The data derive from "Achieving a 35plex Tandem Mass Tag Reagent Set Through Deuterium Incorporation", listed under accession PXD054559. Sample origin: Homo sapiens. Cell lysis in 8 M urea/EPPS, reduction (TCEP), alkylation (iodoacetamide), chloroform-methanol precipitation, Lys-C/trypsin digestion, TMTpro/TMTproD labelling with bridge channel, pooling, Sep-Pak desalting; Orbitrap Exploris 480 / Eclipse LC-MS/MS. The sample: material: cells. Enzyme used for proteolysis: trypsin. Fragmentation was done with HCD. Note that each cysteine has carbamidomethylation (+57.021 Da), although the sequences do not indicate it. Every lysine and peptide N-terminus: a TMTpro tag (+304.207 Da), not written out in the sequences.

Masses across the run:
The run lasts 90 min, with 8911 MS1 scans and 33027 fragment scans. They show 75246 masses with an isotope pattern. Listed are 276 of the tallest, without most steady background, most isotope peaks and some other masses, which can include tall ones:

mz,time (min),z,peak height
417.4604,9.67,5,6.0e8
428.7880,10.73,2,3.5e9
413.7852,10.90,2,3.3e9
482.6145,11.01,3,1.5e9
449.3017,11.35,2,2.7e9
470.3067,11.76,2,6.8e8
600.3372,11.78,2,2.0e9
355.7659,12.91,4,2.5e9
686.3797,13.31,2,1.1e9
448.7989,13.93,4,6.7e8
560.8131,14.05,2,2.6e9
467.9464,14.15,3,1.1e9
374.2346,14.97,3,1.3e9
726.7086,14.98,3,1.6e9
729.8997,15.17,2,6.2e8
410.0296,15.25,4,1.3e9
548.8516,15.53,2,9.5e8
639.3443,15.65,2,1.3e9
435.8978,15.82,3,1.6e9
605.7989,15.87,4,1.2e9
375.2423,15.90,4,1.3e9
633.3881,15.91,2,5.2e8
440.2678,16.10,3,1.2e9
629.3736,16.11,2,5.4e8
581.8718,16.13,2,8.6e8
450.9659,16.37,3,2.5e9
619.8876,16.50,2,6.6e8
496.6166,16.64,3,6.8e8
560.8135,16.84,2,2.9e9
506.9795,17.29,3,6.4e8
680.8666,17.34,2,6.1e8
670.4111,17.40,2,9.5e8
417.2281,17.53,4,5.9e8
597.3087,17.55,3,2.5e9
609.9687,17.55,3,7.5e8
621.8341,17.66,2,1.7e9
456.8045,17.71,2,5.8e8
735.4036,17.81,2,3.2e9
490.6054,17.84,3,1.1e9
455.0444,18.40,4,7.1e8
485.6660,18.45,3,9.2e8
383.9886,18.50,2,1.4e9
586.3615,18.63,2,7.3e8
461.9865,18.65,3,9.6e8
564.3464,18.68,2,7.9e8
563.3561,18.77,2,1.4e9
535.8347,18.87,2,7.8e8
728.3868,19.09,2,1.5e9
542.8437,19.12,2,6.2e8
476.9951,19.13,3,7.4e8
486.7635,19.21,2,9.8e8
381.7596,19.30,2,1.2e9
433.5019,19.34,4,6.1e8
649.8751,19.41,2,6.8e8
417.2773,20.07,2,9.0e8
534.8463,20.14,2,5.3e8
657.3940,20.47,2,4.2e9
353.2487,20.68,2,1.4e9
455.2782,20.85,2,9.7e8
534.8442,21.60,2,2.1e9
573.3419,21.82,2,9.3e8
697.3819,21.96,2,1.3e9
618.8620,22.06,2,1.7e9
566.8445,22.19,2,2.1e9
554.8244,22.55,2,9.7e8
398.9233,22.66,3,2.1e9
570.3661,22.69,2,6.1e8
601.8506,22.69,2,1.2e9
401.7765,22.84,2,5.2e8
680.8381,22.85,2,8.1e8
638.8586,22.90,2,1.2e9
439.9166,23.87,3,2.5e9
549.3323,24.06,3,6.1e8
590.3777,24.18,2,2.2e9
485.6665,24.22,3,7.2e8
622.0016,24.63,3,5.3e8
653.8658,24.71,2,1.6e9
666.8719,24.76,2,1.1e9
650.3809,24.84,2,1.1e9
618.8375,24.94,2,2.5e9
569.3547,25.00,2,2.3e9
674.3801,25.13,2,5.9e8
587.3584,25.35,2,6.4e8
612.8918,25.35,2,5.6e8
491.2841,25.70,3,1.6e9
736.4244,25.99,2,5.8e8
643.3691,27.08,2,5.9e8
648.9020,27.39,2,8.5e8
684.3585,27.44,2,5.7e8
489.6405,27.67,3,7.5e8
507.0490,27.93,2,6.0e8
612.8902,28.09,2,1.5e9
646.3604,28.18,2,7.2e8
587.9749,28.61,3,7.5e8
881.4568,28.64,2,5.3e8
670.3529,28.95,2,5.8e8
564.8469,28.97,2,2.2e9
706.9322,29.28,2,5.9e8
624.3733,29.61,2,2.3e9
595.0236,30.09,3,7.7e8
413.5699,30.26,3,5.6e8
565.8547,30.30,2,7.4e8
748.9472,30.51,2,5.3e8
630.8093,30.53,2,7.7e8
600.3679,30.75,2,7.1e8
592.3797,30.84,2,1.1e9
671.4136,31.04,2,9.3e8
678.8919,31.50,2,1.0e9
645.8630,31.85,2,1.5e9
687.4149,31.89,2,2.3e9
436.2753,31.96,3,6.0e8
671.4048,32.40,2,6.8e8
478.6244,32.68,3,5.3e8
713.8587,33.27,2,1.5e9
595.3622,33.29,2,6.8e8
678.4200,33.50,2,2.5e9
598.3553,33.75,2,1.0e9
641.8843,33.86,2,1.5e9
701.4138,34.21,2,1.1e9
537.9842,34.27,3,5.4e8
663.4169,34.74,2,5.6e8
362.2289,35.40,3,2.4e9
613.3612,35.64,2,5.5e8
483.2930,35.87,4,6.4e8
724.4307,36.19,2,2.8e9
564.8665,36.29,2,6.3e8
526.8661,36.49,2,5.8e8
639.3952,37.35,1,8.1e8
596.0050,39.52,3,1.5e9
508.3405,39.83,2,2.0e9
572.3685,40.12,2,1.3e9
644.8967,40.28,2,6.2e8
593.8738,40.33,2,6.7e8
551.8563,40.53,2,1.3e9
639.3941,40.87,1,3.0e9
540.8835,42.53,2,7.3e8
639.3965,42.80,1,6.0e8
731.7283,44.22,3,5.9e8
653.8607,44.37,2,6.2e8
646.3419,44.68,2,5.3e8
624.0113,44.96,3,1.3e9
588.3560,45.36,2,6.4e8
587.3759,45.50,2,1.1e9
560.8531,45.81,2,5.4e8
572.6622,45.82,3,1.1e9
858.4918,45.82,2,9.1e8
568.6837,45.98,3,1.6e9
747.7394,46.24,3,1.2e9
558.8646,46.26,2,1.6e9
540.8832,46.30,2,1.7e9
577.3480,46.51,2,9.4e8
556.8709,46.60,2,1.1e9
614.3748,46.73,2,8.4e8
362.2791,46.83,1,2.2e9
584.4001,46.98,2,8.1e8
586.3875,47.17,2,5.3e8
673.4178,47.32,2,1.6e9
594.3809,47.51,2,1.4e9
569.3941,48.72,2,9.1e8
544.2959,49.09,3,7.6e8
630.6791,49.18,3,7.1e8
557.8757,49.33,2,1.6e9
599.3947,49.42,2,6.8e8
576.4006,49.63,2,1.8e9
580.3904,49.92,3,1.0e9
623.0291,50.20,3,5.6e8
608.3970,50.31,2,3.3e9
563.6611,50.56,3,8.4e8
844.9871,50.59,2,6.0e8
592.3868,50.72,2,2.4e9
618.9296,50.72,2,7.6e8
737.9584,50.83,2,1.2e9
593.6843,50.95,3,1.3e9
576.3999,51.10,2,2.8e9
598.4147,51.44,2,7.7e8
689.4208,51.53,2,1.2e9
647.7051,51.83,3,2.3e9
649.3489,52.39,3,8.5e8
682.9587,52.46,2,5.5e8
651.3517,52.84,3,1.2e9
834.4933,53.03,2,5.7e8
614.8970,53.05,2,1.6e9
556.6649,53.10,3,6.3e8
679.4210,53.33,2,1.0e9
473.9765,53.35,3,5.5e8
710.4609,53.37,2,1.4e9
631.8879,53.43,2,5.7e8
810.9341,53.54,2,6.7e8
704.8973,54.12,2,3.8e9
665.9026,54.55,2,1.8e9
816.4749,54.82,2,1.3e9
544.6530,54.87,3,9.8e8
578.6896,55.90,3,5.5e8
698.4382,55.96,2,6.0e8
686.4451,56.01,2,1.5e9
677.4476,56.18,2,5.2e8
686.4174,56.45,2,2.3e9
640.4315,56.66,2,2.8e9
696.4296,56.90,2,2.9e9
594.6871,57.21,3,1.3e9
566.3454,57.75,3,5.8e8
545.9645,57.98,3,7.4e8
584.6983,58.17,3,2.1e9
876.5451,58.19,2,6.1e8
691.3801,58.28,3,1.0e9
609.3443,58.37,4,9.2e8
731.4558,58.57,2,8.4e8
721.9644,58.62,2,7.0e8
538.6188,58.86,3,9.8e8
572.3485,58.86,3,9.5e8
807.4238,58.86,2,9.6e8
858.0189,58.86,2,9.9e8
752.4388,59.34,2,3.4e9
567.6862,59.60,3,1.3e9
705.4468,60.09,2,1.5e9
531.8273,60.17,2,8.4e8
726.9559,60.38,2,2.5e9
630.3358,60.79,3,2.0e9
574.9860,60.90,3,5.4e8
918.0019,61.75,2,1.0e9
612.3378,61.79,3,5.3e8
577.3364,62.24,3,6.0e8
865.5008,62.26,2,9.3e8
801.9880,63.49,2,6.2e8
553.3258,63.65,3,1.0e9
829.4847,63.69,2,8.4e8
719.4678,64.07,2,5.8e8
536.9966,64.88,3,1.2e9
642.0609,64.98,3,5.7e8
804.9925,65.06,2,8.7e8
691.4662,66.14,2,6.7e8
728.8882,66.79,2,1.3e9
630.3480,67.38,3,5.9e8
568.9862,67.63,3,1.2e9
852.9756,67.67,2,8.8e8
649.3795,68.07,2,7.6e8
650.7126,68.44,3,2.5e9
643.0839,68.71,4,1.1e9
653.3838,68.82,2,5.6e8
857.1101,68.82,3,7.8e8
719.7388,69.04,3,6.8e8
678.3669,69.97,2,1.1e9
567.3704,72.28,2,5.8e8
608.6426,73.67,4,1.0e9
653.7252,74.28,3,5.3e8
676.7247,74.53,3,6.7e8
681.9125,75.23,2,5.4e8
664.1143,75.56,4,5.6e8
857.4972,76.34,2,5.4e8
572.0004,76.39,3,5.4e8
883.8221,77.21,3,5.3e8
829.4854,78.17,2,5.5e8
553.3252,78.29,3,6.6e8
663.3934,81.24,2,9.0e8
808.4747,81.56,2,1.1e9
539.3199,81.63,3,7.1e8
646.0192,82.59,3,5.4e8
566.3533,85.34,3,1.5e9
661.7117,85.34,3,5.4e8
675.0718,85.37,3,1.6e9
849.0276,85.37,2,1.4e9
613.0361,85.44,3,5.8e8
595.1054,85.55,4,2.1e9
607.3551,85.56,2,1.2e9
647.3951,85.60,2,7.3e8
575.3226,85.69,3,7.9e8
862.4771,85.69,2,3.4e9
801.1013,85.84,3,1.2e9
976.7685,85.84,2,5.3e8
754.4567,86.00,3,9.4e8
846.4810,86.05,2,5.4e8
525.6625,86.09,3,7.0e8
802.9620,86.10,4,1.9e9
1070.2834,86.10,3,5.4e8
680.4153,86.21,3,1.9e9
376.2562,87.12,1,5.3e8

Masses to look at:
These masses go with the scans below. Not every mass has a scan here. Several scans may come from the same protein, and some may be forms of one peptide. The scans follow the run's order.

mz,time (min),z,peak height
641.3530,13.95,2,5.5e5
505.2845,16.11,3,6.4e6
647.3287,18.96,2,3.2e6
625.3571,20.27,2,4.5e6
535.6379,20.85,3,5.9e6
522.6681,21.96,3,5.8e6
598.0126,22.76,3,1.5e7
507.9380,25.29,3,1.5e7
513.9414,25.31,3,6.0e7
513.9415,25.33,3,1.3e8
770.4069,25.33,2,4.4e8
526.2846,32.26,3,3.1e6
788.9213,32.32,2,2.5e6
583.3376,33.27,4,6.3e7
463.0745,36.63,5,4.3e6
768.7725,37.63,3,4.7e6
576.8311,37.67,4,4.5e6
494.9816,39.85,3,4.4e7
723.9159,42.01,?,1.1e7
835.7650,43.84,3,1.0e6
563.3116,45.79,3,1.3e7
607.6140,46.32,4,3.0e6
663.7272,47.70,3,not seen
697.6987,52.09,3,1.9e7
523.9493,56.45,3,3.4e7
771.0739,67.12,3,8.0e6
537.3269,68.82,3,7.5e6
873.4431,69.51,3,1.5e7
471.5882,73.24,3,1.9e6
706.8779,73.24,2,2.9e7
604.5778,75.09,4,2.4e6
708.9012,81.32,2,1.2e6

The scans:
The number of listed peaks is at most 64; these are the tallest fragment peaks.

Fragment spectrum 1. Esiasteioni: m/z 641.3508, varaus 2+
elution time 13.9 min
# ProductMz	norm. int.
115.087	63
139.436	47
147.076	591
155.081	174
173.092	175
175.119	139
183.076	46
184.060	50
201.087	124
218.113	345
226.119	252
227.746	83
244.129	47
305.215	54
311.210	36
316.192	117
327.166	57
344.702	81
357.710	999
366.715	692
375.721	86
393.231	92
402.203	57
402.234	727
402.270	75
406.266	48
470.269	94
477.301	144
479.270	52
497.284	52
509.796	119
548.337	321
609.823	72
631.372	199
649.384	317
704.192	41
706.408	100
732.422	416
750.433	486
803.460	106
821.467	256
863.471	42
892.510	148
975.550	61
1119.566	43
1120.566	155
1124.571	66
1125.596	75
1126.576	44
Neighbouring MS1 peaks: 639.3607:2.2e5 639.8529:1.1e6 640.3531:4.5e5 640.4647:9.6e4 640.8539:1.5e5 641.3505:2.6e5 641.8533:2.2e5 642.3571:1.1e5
Matched peaks: y1 (147.076); internal AT-H2O (155.081); internal AT (173.092); y2-NH3 (201.087); y2 (218.113); internal AAT-H2O (226.119); internal AAT (244.129); tag ion (305.215); b1 (406.266); b2 (477.301); b3 (548.337); b4-H2O (631.372); b4 (649.384); b5-H2O (732.422); b5 (750.433); b6-H2O (803.460); b6 (821.467); b7 (892.510); b8-H2O (975.550)
Peptide: TAATTAATAAQ
Posterior probability: 99%
From: Signal recognition particle 14 kDa protein (SRP14, P37108)

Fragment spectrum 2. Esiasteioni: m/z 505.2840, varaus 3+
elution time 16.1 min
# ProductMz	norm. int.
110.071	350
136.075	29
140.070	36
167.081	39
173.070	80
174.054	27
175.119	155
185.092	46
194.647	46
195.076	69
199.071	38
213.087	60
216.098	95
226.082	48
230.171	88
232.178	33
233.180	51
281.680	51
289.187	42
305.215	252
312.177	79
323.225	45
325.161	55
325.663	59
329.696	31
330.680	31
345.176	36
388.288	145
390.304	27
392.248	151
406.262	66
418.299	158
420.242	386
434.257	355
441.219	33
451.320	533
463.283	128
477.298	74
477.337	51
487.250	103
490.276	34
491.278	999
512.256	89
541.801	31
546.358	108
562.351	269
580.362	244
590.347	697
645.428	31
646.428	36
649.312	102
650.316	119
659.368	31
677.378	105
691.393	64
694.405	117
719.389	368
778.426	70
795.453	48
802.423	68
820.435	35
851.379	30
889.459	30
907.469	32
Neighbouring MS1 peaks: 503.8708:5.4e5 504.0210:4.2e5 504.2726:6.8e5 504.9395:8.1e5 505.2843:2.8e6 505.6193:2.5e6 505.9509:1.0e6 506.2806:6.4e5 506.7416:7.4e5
Matched peaks: internal TN (216.098); y2-H2O^2 (281.680); tag ion (305.215); a1 (392.248); b1 (420.242); y1 (451.320); a2 (463.283); b2 (491.278); a3 (562.351); y2 (580.362); b3 (590.347); y3-NH3 (677.378); a4 (691.393); y3 (694.405); b4 (719.389); y4-NH3 (778.426); y4 (795.453); b5-H2O (802.423); b5 (820.435); y5-NH3 (907.469)
Peptide: DAVETNEK
Posterior probability: 99%
From: TATA-binding protein-associated factor 172 (BTAF1, O14981)

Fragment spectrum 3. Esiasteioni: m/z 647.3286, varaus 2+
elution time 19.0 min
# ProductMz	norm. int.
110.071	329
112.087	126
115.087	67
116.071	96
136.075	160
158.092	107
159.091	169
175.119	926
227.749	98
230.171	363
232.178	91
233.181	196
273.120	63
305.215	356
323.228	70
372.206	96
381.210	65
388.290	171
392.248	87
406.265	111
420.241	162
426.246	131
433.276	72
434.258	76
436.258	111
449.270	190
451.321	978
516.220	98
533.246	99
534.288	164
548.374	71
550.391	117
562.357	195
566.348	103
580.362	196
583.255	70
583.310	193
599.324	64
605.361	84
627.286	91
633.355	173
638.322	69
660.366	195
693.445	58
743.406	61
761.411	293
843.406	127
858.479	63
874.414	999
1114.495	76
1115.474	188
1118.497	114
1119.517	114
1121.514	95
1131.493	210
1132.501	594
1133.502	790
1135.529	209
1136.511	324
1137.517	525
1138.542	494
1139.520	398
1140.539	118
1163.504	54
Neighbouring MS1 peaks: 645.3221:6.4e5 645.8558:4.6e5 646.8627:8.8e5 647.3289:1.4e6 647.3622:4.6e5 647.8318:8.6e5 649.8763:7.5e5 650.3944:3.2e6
Matched peaks: immonium R-NH3 (112.087); y1-NH3 (158.092); immonium W (159.091); y1 (175.119); y2-NH3 (273.120); tag ion (305.215); a1 (392.248); b1 (420.241); a2 (449.270); y4-NH3 (516.220); y4 (533.246); b3 (534.288); a4 (605.361); b4 (633.355); p-H2O^2 (638.322); b5-H2O (743.406); b5 (761.411); y8 (874.414)
Peptide: DGGVQWGDR
Posterior probability: 95%
From: Immunoglobulin superfamily member 3 (IGSF3, O75054)

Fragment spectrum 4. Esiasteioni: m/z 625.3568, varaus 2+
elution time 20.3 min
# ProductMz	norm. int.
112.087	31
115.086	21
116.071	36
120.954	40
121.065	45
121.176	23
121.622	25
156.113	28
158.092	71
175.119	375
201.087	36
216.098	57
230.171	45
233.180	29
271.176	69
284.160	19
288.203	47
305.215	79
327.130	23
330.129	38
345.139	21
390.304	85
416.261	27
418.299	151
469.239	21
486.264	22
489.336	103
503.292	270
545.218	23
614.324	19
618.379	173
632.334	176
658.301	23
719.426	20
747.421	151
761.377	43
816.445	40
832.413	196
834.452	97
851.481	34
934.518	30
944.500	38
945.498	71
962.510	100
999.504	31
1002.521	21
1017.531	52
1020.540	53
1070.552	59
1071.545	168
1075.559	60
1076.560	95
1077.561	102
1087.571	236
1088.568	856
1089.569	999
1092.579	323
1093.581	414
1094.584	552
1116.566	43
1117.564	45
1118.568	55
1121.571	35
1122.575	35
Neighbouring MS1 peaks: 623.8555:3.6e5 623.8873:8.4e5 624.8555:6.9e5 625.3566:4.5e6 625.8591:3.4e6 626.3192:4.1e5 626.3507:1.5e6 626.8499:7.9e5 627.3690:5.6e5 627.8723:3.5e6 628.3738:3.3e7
Matched peaks: immonium R-NH3 (112.087); y1-NH3 (158.092); y1 (175.119); y2-NH3 (271.176); y2 (288.203); tag ion (305.215); internal ESQ-H2O (327.130); internal AEE (330.129); internal ESQ (345.139); a1 (390.304); y3 (416.261); b1 (418.299); y4-NH3 (486.264); b2 (489.336); y4 (503.292); y5-H2O (614.324); b3 (618.379); y5 (632.334); a4 (719.426); b4 (747.421); y6 (761.377); b5-H2O (816.445); y7 (832.413); b5 (834.452); a6 (934.518); b6-H2O (944.500); b6 (962.510)
Peptide: IAEESQIR
Posterior probability: 95%
Other candidates: IAEESQLR, 5%
From: Rho-associated protein kinase 2 (ROCK2, O75116) (or a close relative)

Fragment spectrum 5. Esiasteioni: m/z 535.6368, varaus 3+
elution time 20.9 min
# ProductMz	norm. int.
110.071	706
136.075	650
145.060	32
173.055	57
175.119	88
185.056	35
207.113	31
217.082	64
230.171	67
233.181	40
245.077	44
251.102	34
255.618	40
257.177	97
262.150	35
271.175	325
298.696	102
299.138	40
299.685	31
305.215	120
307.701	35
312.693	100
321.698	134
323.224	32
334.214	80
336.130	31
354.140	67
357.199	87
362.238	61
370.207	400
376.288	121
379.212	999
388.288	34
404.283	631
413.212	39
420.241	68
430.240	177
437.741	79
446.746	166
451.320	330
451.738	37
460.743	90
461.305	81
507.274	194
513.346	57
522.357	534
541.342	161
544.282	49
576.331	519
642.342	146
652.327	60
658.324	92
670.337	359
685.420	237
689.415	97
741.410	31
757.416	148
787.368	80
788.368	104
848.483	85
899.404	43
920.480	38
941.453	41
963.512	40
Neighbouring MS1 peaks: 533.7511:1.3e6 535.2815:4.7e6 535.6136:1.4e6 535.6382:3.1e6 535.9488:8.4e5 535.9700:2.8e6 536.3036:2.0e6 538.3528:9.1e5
Matched peaks: immonium H (110.071); immonium Y (136.075); internal TD (217.082); b2^2 (271.175); tag ion (305.215); b3-H2O^2 (312.693); b3^2 (321.698); internal HTD-H2O (336.130); internal HTD (354.140); b4-H2O^2 (370.207); a1 (376.288); b4^2 (379.212); b1 (404.283); y1 (451.320); b5-H2O^2 (451.738); b5^2 (460.743); a2 (513.346); y2 (522.357); b2 (541.342); y3 (685.420); b4 (757.416); y4 (848.483); b5 (920.480); y5 (963.512)
Peptide: VHTDYYAK
Posterior probability: 99%
From: RNA polymerase II subunit A C-terminal domain phosphatase (CTDP1, Q9Y5B0)

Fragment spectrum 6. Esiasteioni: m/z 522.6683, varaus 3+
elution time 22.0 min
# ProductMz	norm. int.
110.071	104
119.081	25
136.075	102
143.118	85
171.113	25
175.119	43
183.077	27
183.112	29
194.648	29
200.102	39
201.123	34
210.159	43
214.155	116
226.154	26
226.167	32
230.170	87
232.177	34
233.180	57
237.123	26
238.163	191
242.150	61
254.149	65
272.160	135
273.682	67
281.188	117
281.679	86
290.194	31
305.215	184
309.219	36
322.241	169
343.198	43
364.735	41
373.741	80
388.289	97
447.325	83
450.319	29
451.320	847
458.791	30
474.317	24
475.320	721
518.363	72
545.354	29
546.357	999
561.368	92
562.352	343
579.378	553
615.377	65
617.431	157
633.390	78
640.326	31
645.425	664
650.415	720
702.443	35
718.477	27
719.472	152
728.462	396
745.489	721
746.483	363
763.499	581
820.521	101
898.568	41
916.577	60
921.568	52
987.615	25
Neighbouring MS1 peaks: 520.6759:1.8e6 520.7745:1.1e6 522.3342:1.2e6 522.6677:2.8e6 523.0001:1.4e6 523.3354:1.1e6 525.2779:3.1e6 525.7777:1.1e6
Matched peaks: y1^2 (226.167); y2-NH3^2 (281.679); y2^2 (290.194); tag ion (305.215); y4-NH3^2 (373.741); y1 (451.320); b4^2 (458.791); y2-H2O (561.368); y2-NH3 (562.352); y2 (579.378); y3-NH3 (633.390); y3 (650.415); y4-H2O (745.489); y4 (763.499); b4-H2O (898.568); b4 (916.577); b5 (987.615)
Peptide: WRRIAQK
Posterior probability: 80%
Other candidates: other, 20%
From: E3 ubiquitin-protein ligase HERC2 (HERC2, O95714) (or a close relative), if the peptide is right

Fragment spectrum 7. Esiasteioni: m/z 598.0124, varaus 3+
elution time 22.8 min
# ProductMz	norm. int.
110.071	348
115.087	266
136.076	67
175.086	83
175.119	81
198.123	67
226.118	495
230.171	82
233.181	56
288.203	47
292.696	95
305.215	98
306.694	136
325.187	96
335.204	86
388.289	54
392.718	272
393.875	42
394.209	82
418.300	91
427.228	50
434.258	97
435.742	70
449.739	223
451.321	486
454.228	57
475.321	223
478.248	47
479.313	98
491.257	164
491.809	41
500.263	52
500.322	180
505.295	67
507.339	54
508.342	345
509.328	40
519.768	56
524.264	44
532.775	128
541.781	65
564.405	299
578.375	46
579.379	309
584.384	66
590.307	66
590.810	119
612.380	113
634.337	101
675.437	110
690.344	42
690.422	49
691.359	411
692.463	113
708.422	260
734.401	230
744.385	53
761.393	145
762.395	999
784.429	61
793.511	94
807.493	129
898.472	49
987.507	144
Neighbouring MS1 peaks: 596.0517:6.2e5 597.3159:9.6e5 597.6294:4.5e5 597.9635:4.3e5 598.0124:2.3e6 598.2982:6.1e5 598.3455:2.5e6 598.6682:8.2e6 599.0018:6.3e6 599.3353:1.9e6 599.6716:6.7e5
Matched peaks: immonium H (110.071); tag ion (305.215); b3^2 (306.694); b4^2 (335.204); b5^2 (392.718); b1 (418.300); b6^2 (449.739); y1 (451.321); b2 (475.321); b7-H2O^2 (491.257); b7^2 (500.263); b8-H2O^2 (541.781); y2 (564.405); a3 (584.384); b3 (612.380); y3-NH3 (675.437); y3 (692.463); b5 (784.429); y4 (793.511); b6 (898.472)
Peptide: LGHGDNTTQLK
Posterior probability: 99%
From: E3 ubiquitin-protein ligase HERC2 (HERC2, O95714)

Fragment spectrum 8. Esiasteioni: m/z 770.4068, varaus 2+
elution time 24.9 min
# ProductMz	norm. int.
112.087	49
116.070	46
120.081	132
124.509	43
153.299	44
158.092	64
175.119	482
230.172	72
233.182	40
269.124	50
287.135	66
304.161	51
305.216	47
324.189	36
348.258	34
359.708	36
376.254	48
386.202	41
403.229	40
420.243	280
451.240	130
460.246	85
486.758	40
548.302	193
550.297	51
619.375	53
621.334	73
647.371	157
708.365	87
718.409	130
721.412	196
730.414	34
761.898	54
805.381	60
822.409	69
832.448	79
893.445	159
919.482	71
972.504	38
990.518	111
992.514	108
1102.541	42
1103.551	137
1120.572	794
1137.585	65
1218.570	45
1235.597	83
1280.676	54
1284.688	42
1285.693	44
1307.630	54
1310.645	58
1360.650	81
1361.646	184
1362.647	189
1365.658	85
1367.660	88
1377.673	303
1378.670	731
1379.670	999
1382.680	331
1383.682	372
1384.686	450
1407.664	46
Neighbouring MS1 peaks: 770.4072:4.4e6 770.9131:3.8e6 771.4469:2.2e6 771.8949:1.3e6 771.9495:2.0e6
Matched peaks: immonium R-NH3 (112.087); immonium F (120.081); y1-NH3 (158.092); y1 (175.119); y2-NH3 (287.135); y2 (304.161); tag ion (305.216); y3-NH3 (386.202); y3 (403.229); b1 (420.243); b2 (548.302); y4 (550.297); a3 (619.375); y5 (621.334); b3 (647.371); y6 (708.365); b4 (718.409); p-NH3^2 (761.898); y7-NH3 (805.381); y7 (822.409); b5 (832.448); y8 (893.445); b6 (919.482); b7-H2O (972.504); b7 (990.518); y9 (992.514); y10-NH3 (1103.551); y10 (1120.572); b8 (1137.585)
Peptide: DQVANSAFVER
Posterior probability: 99%
From: Heat shock protein HSP 90-alpha (HSP90AA1, P07900)

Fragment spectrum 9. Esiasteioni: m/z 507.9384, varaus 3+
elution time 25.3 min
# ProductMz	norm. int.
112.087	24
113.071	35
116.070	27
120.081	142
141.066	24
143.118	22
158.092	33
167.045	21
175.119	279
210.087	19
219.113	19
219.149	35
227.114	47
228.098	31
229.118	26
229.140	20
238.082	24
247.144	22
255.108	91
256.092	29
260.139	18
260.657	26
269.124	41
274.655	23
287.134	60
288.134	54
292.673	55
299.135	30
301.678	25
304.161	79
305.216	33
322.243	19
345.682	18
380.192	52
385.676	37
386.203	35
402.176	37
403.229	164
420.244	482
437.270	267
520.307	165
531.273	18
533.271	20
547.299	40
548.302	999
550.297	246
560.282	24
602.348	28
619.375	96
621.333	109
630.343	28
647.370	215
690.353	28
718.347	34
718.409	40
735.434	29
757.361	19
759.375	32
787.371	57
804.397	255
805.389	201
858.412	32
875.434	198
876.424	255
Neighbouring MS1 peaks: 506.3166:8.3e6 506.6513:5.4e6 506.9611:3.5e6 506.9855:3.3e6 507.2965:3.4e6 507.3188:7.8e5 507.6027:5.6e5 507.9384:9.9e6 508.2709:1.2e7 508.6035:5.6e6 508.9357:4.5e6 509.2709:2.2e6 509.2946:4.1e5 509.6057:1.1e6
Against scan 8, this peptide measures about 18.01 Da lighter. Recurring here: that scan's b2, b3, b4, y1, y2, y3, y4 and y5. Moved by the same mass: scan 8's y6 to 690.353, y7 to 804.397, y8 to 875.434.
Matched peaks: immonium R-NH3 (112.087); internal S[-18.0106]A-CO (113.071); immonium F (120.081); internal S[-18.0106]A (141.066); y1-NH3 (158.092); y1 (175.119); internal AF (219.113); internal FV-CO (219.149); internal VE (229.118); internal FV (247.144); internal ANS[-18.0106] (255.108); y2-NH3 (287.134); internal S[-18.0106]AF (288.134); y2 (304.161); tag ion (305.216); y6^2 (345.682); y3-NH3 (386.203); internal NS[-18.0106]AF (402.176); y3 (403.229); b1 (420.244); a2 (520.307); b2-NH3 (531.273); y4-NH3 (533.271); b2 (548.302); y4 (550.297); a3 (619.375); y5 (621.333); b3-NH3 (630.343); b3 (647.370); y6 (690.353); b4 (718.409); y7-NH3 (787.371); y7 (804.397); y8-NH3 (858.412); y8 (875.434)
Peptide: DQVANS[-18.0106]AFVER
Posterior probability: 90%
From: Heat shock protein HSP 90-alpha (HSP90AA1, P07900)

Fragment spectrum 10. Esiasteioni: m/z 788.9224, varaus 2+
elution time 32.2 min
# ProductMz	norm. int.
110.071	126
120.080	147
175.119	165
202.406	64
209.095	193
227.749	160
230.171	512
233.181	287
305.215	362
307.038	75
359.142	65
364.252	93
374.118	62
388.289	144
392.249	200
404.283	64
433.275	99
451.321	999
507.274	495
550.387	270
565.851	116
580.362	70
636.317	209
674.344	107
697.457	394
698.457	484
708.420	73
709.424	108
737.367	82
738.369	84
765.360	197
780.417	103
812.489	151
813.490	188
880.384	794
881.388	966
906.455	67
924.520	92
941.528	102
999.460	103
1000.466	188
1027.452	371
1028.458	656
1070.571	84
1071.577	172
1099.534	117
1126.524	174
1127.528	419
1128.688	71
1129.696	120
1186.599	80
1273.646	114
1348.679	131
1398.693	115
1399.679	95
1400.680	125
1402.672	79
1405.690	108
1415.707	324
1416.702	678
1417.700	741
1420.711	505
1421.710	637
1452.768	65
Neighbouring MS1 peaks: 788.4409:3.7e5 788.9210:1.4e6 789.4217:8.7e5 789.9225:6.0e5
Matched peaks: immonium F (120.080); tag ion (305.215); a1 (364.252); internal DEE (374.118); b1 (392.249); y1 (451.321); b2 (507.274); y2 (550.387); b3 (636.317); y3 (697.457); a4 (737.367); b4 (765.360); p-NH3^2 (780.417); y4 (812.489); b5 (880.384); y5 (941.528); a6 (999.460); b6 (1027.452); y6 (1070.571); b7 (1126.524)
Peptide: SDEEDFVK
Posterior probability: 99%
From: Pericentriolar material 1 protein (PCM1, Q15154)

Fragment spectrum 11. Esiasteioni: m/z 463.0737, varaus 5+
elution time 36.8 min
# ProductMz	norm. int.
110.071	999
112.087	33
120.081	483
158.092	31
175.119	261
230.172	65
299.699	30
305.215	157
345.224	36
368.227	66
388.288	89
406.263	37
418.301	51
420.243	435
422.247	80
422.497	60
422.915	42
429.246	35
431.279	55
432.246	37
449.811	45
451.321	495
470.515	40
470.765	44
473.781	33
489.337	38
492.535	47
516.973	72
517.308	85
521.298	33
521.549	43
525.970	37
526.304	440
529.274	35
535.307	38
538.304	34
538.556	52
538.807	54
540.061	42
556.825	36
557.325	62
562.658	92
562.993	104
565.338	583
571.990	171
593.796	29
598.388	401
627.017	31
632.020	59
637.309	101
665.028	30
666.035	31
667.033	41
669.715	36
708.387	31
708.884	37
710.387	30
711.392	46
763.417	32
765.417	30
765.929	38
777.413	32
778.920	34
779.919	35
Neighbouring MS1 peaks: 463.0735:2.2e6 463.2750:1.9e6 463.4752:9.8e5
Matched peaks: no ion series assigned
Peptide: none found

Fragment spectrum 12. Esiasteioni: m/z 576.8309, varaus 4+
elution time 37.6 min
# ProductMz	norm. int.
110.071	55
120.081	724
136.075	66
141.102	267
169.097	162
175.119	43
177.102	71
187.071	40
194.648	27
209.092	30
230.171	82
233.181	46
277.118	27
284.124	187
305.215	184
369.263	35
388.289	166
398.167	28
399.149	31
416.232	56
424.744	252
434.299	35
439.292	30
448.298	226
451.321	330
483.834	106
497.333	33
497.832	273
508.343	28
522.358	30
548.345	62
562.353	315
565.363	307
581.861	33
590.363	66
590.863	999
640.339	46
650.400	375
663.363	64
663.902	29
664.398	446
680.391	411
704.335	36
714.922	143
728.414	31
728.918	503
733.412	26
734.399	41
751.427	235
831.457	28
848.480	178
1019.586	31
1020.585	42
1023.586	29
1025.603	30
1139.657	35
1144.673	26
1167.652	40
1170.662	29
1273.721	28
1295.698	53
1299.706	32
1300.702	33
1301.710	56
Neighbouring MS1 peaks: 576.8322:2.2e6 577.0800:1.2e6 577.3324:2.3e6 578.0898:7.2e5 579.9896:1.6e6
Matched peaks: immonium F (120.081); internal PA-CO (141.102); internal PA (169.097); internal EG (187.071); internal FE (277.118); internal PAD (284.124); tag ion (305.215); b1^2 (369.263); internal PADN (398.167); y5-NH3^2 (416.232); y5^2 (424.744); b3-H2O^2 (439.292); b3^2 (448.298); y1 (451.321); b4^2 (497.832); b5^2 (562.353); y2 (565.363); b6-H2O^2 (581.861); b6^2 (590.863); y3-NH3 (663.363); b7^2 (664.398); y3 (680.391); b8^2 (728.918); y4-H2O (733.412); y4-NH3 (734.399); y4 (751.427); y5-NH3 (831.457); y5 (848.480)
Peptide: KGTVEGFEPADNK
Posterior probability: 99%
From: Signal recognition particle 14 kDa protein (SRP14, P37108)

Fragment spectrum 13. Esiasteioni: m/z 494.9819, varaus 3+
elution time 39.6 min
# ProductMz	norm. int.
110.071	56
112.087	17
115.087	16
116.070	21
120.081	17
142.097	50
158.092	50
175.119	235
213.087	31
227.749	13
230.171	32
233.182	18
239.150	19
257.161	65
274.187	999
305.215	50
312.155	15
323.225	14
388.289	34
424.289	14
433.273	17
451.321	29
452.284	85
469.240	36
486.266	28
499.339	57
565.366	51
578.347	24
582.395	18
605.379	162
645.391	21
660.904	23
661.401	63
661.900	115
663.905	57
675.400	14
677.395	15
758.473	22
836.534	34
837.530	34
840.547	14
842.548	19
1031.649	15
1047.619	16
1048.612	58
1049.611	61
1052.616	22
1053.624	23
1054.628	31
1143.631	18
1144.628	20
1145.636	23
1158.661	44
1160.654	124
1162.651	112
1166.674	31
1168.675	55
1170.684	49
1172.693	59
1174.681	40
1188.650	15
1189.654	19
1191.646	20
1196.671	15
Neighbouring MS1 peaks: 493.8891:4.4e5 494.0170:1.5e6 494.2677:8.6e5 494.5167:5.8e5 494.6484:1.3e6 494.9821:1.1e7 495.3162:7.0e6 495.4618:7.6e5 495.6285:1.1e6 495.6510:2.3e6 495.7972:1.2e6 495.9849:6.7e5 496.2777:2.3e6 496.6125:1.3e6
Matched peaks: immonium R-NH3 (112.087); immonium F (120.081); y1-NH3 (158.092); y1 (175.119); internal PD (213.087); y2-NH3 (257.161); y2 (274.187); tag ion (305.215); internal PDV (312.155); a1 (424.289); b1 (452.284); y4-NH3 (469.240); y4 (486.266); b3^2 (499.339); b2 (565.366); b5^2 (605.379); internal KPD (645.391); internal LKPD (758.473); y6 (1031.649)
Peptide: FLKPDVR
Posterior probability: 99%
From: Focal adhesion kinase 1 (PTK2, Q05397)

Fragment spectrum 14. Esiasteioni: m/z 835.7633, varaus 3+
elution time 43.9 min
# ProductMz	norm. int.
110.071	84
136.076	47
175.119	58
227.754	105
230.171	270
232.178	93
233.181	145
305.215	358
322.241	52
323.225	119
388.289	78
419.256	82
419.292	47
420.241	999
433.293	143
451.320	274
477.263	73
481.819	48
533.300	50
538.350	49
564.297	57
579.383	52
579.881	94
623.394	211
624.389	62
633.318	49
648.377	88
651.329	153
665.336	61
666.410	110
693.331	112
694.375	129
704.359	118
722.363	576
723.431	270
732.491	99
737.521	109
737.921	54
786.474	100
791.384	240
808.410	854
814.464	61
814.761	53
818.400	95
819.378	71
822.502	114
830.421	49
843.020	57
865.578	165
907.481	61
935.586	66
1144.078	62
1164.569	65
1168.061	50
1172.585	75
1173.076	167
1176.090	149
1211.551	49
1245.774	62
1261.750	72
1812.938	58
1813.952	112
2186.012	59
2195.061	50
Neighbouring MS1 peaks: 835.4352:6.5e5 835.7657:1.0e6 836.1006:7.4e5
Matched peaks: immonium Y (136.076); tag ion (305.215); b1 (419.256); y1 (451.320); b2 (533.300); y8^2 (648.377); a3 (665.336); b3 (693.331); y4 (732.491); y13 (1812.938); y13 isotope (1813.952)
Peptide: NNCPFSADEN[+0.9840]YRPLAK
Posterior probability: 30%
Other candidates: NNCPFSADENYRPLAK isolated at M+1, 10%; other, 60%
From: Pericentriolar material 1 protein (PCM1, Q15154), if the peptide is right

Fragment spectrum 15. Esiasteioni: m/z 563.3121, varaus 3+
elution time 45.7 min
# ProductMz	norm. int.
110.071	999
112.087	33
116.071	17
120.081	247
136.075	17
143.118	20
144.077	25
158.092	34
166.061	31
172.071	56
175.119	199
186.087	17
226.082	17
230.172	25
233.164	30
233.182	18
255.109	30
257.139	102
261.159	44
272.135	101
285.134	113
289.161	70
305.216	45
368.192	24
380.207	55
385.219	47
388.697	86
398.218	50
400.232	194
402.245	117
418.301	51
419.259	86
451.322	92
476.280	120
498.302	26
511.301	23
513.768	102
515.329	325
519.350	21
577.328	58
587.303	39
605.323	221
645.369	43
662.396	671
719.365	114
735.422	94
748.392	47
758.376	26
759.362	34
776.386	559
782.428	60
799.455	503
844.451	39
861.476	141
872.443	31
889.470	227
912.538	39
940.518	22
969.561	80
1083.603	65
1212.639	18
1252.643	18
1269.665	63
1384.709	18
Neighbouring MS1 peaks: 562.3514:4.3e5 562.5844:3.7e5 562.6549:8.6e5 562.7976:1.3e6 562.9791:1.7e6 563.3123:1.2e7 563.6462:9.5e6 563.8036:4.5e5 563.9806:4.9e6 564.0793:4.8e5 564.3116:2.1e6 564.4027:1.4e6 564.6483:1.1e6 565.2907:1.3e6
Matched peaks: immonium H (110.071); immonium R-NH3 (112.087); immonium F (120.081); internal NG-CO (144.077); y1-NH3 (158.092); internal NG (172.071); y1 (175.119); internal FL-CO (233.164); internal HF-CO (257.139); internal FL (261.159); y2-NH3 (272.135); internal HF (285.134); y2 (289.161); tag ion (305.216); y3-NH3 (385.219); internal IHF (398.218); y6^2 (400.232); y3 (402.245); b1 (419.259); b2 (476.280); y4-NH3 (498.302); internal IHFL (511.301); b7^2 (513.768); y4 (515.329); a3 (577.328); b8^2 (587.303); b3 (605.323); y5-NH3 (645.369); y5 (662.396); b4 (719.365); b11-H2O^2 (748.392); b5-H2O (758.376); b5-NH3 (759.362); b5 (776.386); y6-NH3 (782.428); y6 (799.455); a6 (861.476); b6-NH3 (872.443); b6 (889.470); y7 (912.538); y8 (969.561); y9 (1083.603); y10 (1212.639); y11-NH3 (1252.643); y11 (1269.665)
Peptide: NGENGIHFLLNR
Posterior probability: 99%
From: G-rich sequence factor 1 (GRSF1, Q12849)

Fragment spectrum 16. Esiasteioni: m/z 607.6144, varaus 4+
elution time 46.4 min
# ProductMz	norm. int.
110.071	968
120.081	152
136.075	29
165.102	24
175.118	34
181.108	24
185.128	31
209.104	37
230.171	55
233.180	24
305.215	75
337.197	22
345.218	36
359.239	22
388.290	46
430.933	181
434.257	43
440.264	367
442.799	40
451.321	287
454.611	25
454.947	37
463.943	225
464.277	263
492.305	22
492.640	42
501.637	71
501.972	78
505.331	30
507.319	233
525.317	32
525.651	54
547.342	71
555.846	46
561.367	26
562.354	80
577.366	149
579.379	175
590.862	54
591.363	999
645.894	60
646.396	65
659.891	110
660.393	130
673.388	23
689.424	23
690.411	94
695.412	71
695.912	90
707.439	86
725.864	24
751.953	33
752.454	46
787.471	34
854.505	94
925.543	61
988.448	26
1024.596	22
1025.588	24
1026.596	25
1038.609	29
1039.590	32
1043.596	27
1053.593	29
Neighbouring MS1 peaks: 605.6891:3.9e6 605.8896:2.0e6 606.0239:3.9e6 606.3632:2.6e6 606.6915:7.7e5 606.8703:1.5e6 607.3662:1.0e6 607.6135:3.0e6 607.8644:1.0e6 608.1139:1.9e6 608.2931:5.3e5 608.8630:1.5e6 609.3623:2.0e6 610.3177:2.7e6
Matched peaks: immonium H (110.071); immonium F (120.081); internal AH-CO (181.108); internal AL (185.128); internal AH (209.104); tag ion (305.215); b6^3 (440.264); b2^2 (442.799); y1 (451.321); b7^3 (463.943); b7^3 isotope (464.277); b8^3 (501.637); b8^3 isotope (501.972); b3^2 (507.319); b9^3 (525.317); b9^3 isotope (525.651); b4^2 (555.846); y2-H2O (561.367); y2-NH3 (562.354); y2 (579.379); b5^2 (591.363); b6^2 (659.891); b6^2 isotope (660.393); y3-H2O (689.424); y3-NH3 (690.411); b7^2 (695.412); b7^2 isotope (695.912); y3 (707.439); b8^2 (751.953); b8^2 isotope (752.454); b9^2 (787.471); y4 (854.505); y5 (925.543)
Peptide: FKEPAHALAFQQK
Posterior probability: 99%
From: RNA-binding protein 33 (RBM33, Q96EV2)

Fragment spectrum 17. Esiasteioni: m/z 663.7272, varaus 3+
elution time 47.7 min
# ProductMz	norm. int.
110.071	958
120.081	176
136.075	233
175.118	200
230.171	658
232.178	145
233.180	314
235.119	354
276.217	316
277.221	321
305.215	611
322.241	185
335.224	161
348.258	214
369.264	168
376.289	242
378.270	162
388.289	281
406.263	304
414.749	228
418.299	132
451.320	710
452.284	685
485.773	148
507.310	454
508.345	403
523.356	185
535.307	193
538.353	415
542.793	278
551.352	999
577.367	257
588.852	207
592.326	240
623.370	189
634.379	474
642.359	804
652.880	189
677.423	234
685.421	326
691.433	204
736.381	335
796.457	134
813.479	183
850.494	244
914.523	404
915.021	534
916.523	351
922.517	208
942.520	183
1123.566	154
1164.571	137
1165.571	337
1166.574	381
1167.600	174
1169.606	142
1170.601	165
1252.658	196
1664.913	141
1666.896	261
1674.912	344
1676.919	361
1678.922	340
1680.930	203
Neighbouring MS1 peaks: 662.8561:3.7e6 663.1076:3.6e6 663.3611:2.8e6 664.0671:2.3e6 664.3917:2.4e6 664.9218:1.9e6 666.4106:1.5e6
Matched peaks: immonium F (120.081); immonium Y (136.075); tag ion (305.215); b1^2 (369.264); y1 (451.320); y2 (538.353); b4^2 (588.852); b5^2 (652.880); y3 (685.421); y4-NH3 (796.457); y4 (813.479); y5 (942.520); y7 (1252.658)
Peptide: KFYEQFSK
Posterior probability: 99%
From: Heat shock protein HSP 90-alpha (HSP90AA1, P07900)

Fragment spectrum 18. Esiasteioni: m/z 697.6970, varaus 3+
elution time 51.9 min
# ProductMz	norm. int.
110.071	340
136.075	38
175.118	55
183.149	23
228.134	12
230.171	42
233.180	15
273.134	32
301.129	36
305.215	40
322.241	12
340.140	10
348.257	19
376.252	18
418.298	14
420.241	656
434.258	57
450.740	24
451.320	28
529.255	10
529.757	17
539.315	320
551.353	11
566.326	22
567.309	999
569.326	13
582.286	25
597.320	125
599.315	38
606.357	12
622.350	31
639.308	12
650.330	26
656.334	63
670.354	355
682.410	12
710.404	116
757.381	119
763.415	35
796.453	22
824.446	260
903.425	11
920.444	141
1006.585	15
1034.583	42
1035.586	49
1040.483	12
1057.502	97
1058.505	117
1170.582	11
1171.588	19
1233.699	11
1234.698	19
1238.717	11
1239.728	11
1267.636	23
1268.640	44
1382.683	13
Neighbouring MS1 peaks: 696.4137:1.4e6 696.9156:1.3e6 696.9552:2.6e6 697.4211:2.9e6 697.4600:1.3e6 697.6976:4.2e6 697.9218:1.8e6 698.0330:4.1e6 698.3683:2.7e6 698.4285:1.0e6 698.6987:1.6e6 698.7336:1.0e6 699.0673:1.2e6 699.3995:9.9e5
Matched peaks: immonium H (110.071); immonium Y (136.075); y1 (175.118); tag ion (305.215); b1 (434.258); y9^2 (529.255); a2 (569.326); y5-NH3 (582.286); b2 (597.320); y5 (599.315); y6-NH3 (639.308); y6 (656.334); a3 (682.410); b3 (710.404); y7 (757.381); a4 (796.453); b4 (824.446); y8-NH3 (903.425); y8 (920.444); a6 (1006.585); b6 (1034.583); b6 isotope (1035.586); y9-NH3 (1040.483); y9 (1057.502); y9 isotope (1058.505); y10 (1170.582); y11 (1267.636)
Peptide: EYLNPLHYTGPPTER
Posterior probability: 99%
From: TATA-binding protein-associated factor 172 (BTAF1, O14981)

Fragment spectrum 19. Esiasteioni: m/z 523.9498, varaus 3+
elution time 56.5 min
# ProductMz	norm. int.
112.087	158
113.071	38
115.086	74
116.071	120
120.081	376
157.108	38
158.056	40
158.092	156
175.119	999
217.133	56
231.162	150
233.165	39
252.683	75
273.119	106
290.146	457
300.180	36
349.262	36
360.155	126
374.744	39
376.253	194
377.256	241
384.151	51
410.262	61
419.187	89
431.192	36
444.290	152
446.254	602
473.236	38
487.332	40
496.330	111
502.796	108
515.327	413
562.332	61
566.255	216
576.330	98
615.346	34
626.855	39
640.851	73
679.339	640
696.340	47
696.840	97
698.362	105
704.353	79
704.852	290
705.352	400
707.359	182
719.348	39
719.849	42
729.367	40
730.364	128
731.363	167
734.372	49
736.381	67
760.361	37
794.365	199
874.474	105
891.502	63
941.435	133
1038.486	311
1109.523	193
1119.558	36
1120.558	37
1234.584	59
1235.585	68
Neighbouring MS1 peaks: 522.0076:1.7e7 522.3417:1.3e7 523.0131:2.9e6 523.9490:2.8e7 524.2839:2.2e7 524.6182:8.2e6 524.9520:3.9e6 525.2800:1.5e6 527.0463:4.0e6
Matched peaks: immonium R-NH3 (112.087); immonium F (120.081); y1-H2O (157.108); y1-NH3 (158.092); y1 (175.119); b1^2 (231.162); y2-NH3 (273.119); y2 (290.146); internal PFD (360.155); y3 (419.187); internal APFD (431.192); b5^2 (446.254); internal PFDL (473.236); b6^2 (502.796); b2-NH3 (515.327); y4 (566.255); b7^2 (576.330); b8^2 (640.851); y5 (679.339); b9^2 (698.362); y6 (794.365); b5-NH3 (874.474); b5 (891.502); y7 (941.435); y8 (1038.486); y9 (1109.523)
Peptide: RAPFDLFEN[+0.9840]R
Posterior probability: 99%
From: Heat shock protein HSP 90-alpha (HSP90AA1, P07900)

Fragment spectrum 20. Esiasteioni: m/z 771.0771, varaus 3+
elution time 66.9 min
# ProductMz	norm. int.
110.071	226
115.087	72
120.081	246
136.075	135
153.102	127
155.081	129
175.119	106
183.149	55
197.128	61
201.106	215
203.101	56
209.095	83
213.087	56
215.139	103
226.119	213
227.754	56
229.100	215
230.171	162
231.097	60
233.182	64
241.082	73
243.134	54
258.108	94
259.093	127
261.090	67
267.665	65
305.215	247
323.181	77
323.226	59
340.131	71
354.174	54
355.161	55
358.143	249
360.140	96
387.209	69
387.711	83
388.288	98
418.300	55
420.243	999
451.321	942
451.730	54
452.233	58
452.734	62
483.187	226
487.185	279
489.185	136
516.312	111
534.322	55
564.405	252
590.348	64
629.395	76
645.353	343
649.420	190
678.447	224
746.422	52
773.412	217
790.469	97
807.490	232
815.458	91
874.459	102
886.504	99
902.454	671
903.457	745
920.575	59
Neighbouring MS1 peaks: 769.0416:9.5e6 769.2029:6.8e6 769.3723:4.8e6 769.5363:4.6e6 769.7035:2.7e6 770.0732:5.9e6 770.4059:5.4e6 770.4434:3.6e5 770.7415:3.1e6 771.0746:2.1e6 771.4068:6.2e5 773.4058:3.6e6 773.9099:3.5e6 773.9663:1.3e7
Matched peaks: tag ion (305.215); internal EPM-H2O (340.131); internal QEP (355.161); internal EPM (358.143); b1 (420.243); y1 (451.321); internal EPME (487.185); y6-H2O^2 (516.312); y2 (564.405); b3 (645.353); y3 (678.447); b4 (773.412); y4-NH3 (790.469); y4 (807.490); a5 (874.459); b5 (902.454); b5 isotope (903.457); y5 (920.575)
Peptide: DPQQEPMEEIENLK isolated at M+3
Posterior probability: 99%
From: Pericentriolar material 1 protein (PCM1, Q15154)

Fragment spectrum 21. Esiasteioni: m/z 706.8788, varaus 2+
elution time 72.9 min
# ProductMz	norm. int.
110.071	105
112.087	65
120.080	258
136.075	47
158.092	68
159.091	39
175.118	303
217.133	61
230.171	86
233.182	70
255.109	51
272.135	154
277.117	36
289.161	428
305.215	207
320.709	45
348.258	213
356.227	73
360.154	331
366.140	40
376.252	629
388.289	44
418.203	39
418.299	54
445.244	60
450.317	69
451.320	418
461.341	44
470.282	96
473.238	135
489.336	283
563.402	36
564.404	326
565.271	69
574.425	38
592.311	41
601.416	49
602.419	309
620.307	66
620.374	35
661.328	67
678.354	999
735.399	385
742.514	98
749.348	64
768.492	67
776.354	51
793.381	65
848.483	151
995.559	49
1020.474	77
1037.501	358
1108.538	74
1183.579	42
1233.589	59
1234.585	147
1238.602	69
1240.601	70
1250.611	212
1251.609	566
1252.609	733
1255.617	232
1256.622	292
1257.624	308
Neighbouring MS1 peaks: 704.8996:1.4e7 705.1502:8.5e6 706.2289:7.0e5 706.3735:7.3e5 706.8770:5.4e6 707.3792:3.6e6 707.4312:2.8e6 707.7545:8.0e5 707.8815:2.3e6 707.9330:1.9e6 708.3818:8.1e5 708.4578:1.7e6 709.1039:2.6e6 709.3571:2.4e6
Matched peaks: immonium R-NH3 (112.087); immonium F (120.080); y1-NH3 (158.092); y1 (175.118); y2-NH3 (272.135); internal FE (277.117); y2 (289.161); tag ion (305.215); a1 (348.258); internal PFD (360.154); b1 (376.252); y3 (418.203); internal PFDL (473.238); y4 (565.271); internal PFDLF (620.307); b3 (620.374); y5-NH3 (661.328); y5 (678.354); b4 (735.399); internal PFDLFE (749.348); y6-NH3 (776.354); y6 (793.381); b5 (848.483); b6 (995.559); y8-NH3 (1020.474); y8 (1037.501)
Peptide: APFDLFENR
Posterior probability: 99%
From: Heat shock protein HSP 90-alpha (HSP90AA1, P07900)

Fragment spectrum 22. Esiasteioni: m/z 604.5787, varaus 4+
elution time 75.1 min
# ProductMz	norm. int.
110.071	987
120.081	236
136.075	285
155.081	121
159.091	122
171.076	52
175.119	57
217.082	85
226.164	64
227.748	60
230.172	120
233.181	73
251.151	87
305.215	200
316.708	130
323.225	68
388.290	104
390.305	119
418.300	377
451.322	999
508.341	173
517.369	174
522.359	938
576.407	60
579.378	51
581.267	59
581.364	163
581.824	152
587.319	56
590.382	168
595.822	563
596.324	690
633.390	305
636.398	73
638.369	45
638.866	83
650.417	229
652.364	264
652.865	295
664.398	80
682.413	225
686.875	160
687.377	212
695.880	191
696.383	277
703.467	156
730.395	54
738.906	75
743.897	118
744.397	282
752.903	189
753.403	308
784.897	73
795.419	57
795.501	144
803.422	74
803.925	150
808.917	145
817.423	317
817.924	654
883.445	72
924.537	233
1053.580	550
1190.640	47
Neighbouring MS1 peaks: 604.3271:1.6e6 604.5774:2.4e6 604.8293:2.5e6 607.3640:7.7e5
Matched peaks: immonium H (110.071); immonium Y (136.075); y1^2 (226.164); internal HL (251.151); tag ion (305.215); a1 (390.305); b1 (418.300); y1 (451.322); y2 (522.359); b2 (581.364); b7^2 (595.822); b7^2 isotope (596.324); y3-NH3 (633.390); y3 (650.417); b8^2 (652.364); b8^2 isotope (652.865); b3-H2O (664.398); b3 (682.413); b9-H2O^2 (686.875); b9-H2O^2 isotope (687.377); b9^2 (695.880); b9^2 isotope (696.383); b10-H2O^2 (743.897); b10-NH3^2 (744.397); b10^2 (752.903); b10^2 isotope (753.403); b4 (795.501); b11-NH3^2 (808.917); b11^2 (817.423); b11^2 isotope (817.924); b5 (924.537); b6 (1053.580); b7 (1190.640)
Peptide: LYTLEEHLSNEMQAK isolated at M+1
Posterior probability: 99%
From: Rho-associated protein kinase 2 (ROCK2, O75116)

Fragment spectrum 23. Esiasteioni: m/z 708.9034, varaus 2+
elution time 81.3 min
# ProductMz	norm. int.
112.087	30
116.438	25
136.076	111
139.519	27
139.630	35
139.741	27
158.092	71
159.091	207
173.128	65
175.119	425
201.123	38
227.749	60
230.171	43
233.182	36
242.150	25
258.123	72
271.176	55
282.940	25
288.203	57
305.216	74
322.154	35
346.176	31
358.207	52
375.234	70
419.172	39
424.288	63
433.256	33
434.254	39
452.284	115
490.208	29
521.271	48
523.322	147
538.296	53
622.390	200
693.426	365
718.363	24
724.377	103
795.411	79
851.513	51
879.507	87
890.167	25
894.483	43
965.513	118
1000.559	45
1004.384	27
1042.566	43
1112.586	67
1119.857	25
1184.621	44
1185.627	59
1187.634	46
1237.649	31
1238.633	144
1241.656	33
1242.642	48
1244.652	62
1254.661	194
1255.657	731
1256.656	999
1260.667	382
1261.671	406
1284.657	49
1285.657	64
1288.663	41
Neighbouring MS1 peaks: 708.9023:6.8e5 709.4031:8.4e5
Matched peaks: immonium R-NH3 (112.087); immonium Y (136.076); y1-NH3 (158.092); immonium W (159.091); y1 (175.119); internal AVA (242.150); y2-NH3 (271.176); y2 (288.203); tag ion (305.216); y3-NH3 (358.207); y3 (375.234); a1 (424.288); b1 (452.284); y4-NH3 (521.271); b2 (523.322); y4 (538.296); b3 (622.390); b4 (693.426); y5 (724.377); y6 (795.411); a5 (851.513); b5 (879.507); y7 (894.483); y8 (965.513); b6 (1042.566)
Peptide: FAVAWYSLR
Posterior probability: 99%
From: Immunoglobulin superfamily member 3 (IGSF3, O75054)

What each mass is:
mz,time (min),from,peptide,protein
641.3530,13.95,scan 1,TAATTAATAAQ,SRP14
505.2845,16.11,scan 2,DAVETNEK,BTAF1
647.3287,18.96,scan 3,DGGVQWGDR,IGSF3
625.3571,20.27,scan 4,IAEESQIR,ROCK2 (or a close relative)
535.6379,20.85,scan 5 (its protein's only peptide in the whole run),VHTDYYAK,CTDP1 (rests on one peptide)
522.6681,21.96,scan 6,WRRIAQK (uncertain),"HERC2 (or a close relative), if the peptide is right"
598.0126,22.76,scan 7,LGHGDNTTQLK,HERC2
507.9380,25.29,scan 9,DQVANS[-18.0106]AFVER,HSP90AA1
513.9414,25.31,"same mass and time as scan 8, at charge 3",DQVANSAFVER,HSP90AA1
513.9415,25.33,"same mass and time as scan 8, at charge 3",DQVANSAFVER,HSP90AA1
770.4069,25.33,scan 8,DQVANSAFVER,HSP90AA1
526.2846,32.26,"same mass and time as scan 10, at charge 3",SDEEDFVK,PCM1
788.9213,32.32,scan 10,SDEEDFVK,PCM1
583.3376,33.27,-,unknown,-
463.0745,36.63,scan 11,unknown,-
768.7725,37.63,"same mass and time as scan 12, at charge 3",KGTVEGFEPADNK,SRP14
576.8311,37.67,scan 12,KGTVEGFEPADNK,SRP14
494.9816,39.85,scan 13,FLKPDVR,PTK2
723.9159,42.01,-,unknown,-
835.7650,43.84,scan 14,NNCPFSADEN[+0.9840]YRPLAK (only a guess),"PCM1, if the peptide is right"
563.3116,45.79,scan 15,NGENGIHFLLNR,GRSF1
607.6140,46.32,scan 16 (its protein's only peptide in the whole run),FKEPAHALAFQQK,RBM33 (rests on one peptide)
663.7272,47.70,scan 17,KFYEQFSK,HSP90AA1
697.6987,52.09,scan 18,EYLNPLHYTGPPTER,BTAF1
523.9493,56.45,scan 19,RAPFDLFEN[+0.9840]R,HSP90AA1
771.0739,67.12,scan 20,DPQQEPMEEIENLK isolated at M+3,PCM1
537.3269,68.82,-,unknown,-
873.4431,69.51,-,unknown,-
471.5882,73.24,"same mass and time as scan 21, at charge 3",APFDLFENR,HSP90AA1
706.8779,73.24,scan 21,APFDLFENR,HSP90AA1
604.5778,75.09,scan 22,LYTLEEHLSNEMQAK isolated at M+1,ROCK2
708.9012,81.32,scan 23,FAVAWYSLR,IGSF3

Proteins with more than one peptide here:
- Scans 1 and 12: 2 peptides of Signal recognition particle 14 kDa protein (SRP14, P37108). These scans cover residues 43-55 and 126-136 of its 136 residues.
- Scans 2 and 18: 2 peptides of TATA-binding protein-associated factor 172 (BTAF1, O14981). These scans cover residues 226-233 and 1352-1366 of its 1849 residues.
- Scans 3 and 23: 2 peptides of Immunoglobulin superfamily member 3 (IGSF3, O75054). These scans cover residues 601-609 and 986-994 of its 1194 residues.
- Scans 4 and 22: 2 peptides of Rho-associated protein kinase 2 (ROCK2, O75116). These scans cover residues 449-463 and 1095-1102 of its 1388 residues. 1 of the peptides could also come from a close relative.
- Scans 8, 9, 17, 19 and 21: 4 peptides of Heat shock protein HSP 90-alpha (HSP90AA1, P07900). These scans cover residues 346-355, 436-443 and 500-510 of its 732 residues.
- Scans 10 and 20: 2 peptides of Pericentriolar material 1 protein (PCM1, Q15154). These scans cover residues 264-277 and 1958-1965 of its 2024 residues. Scan 14 may belong here too.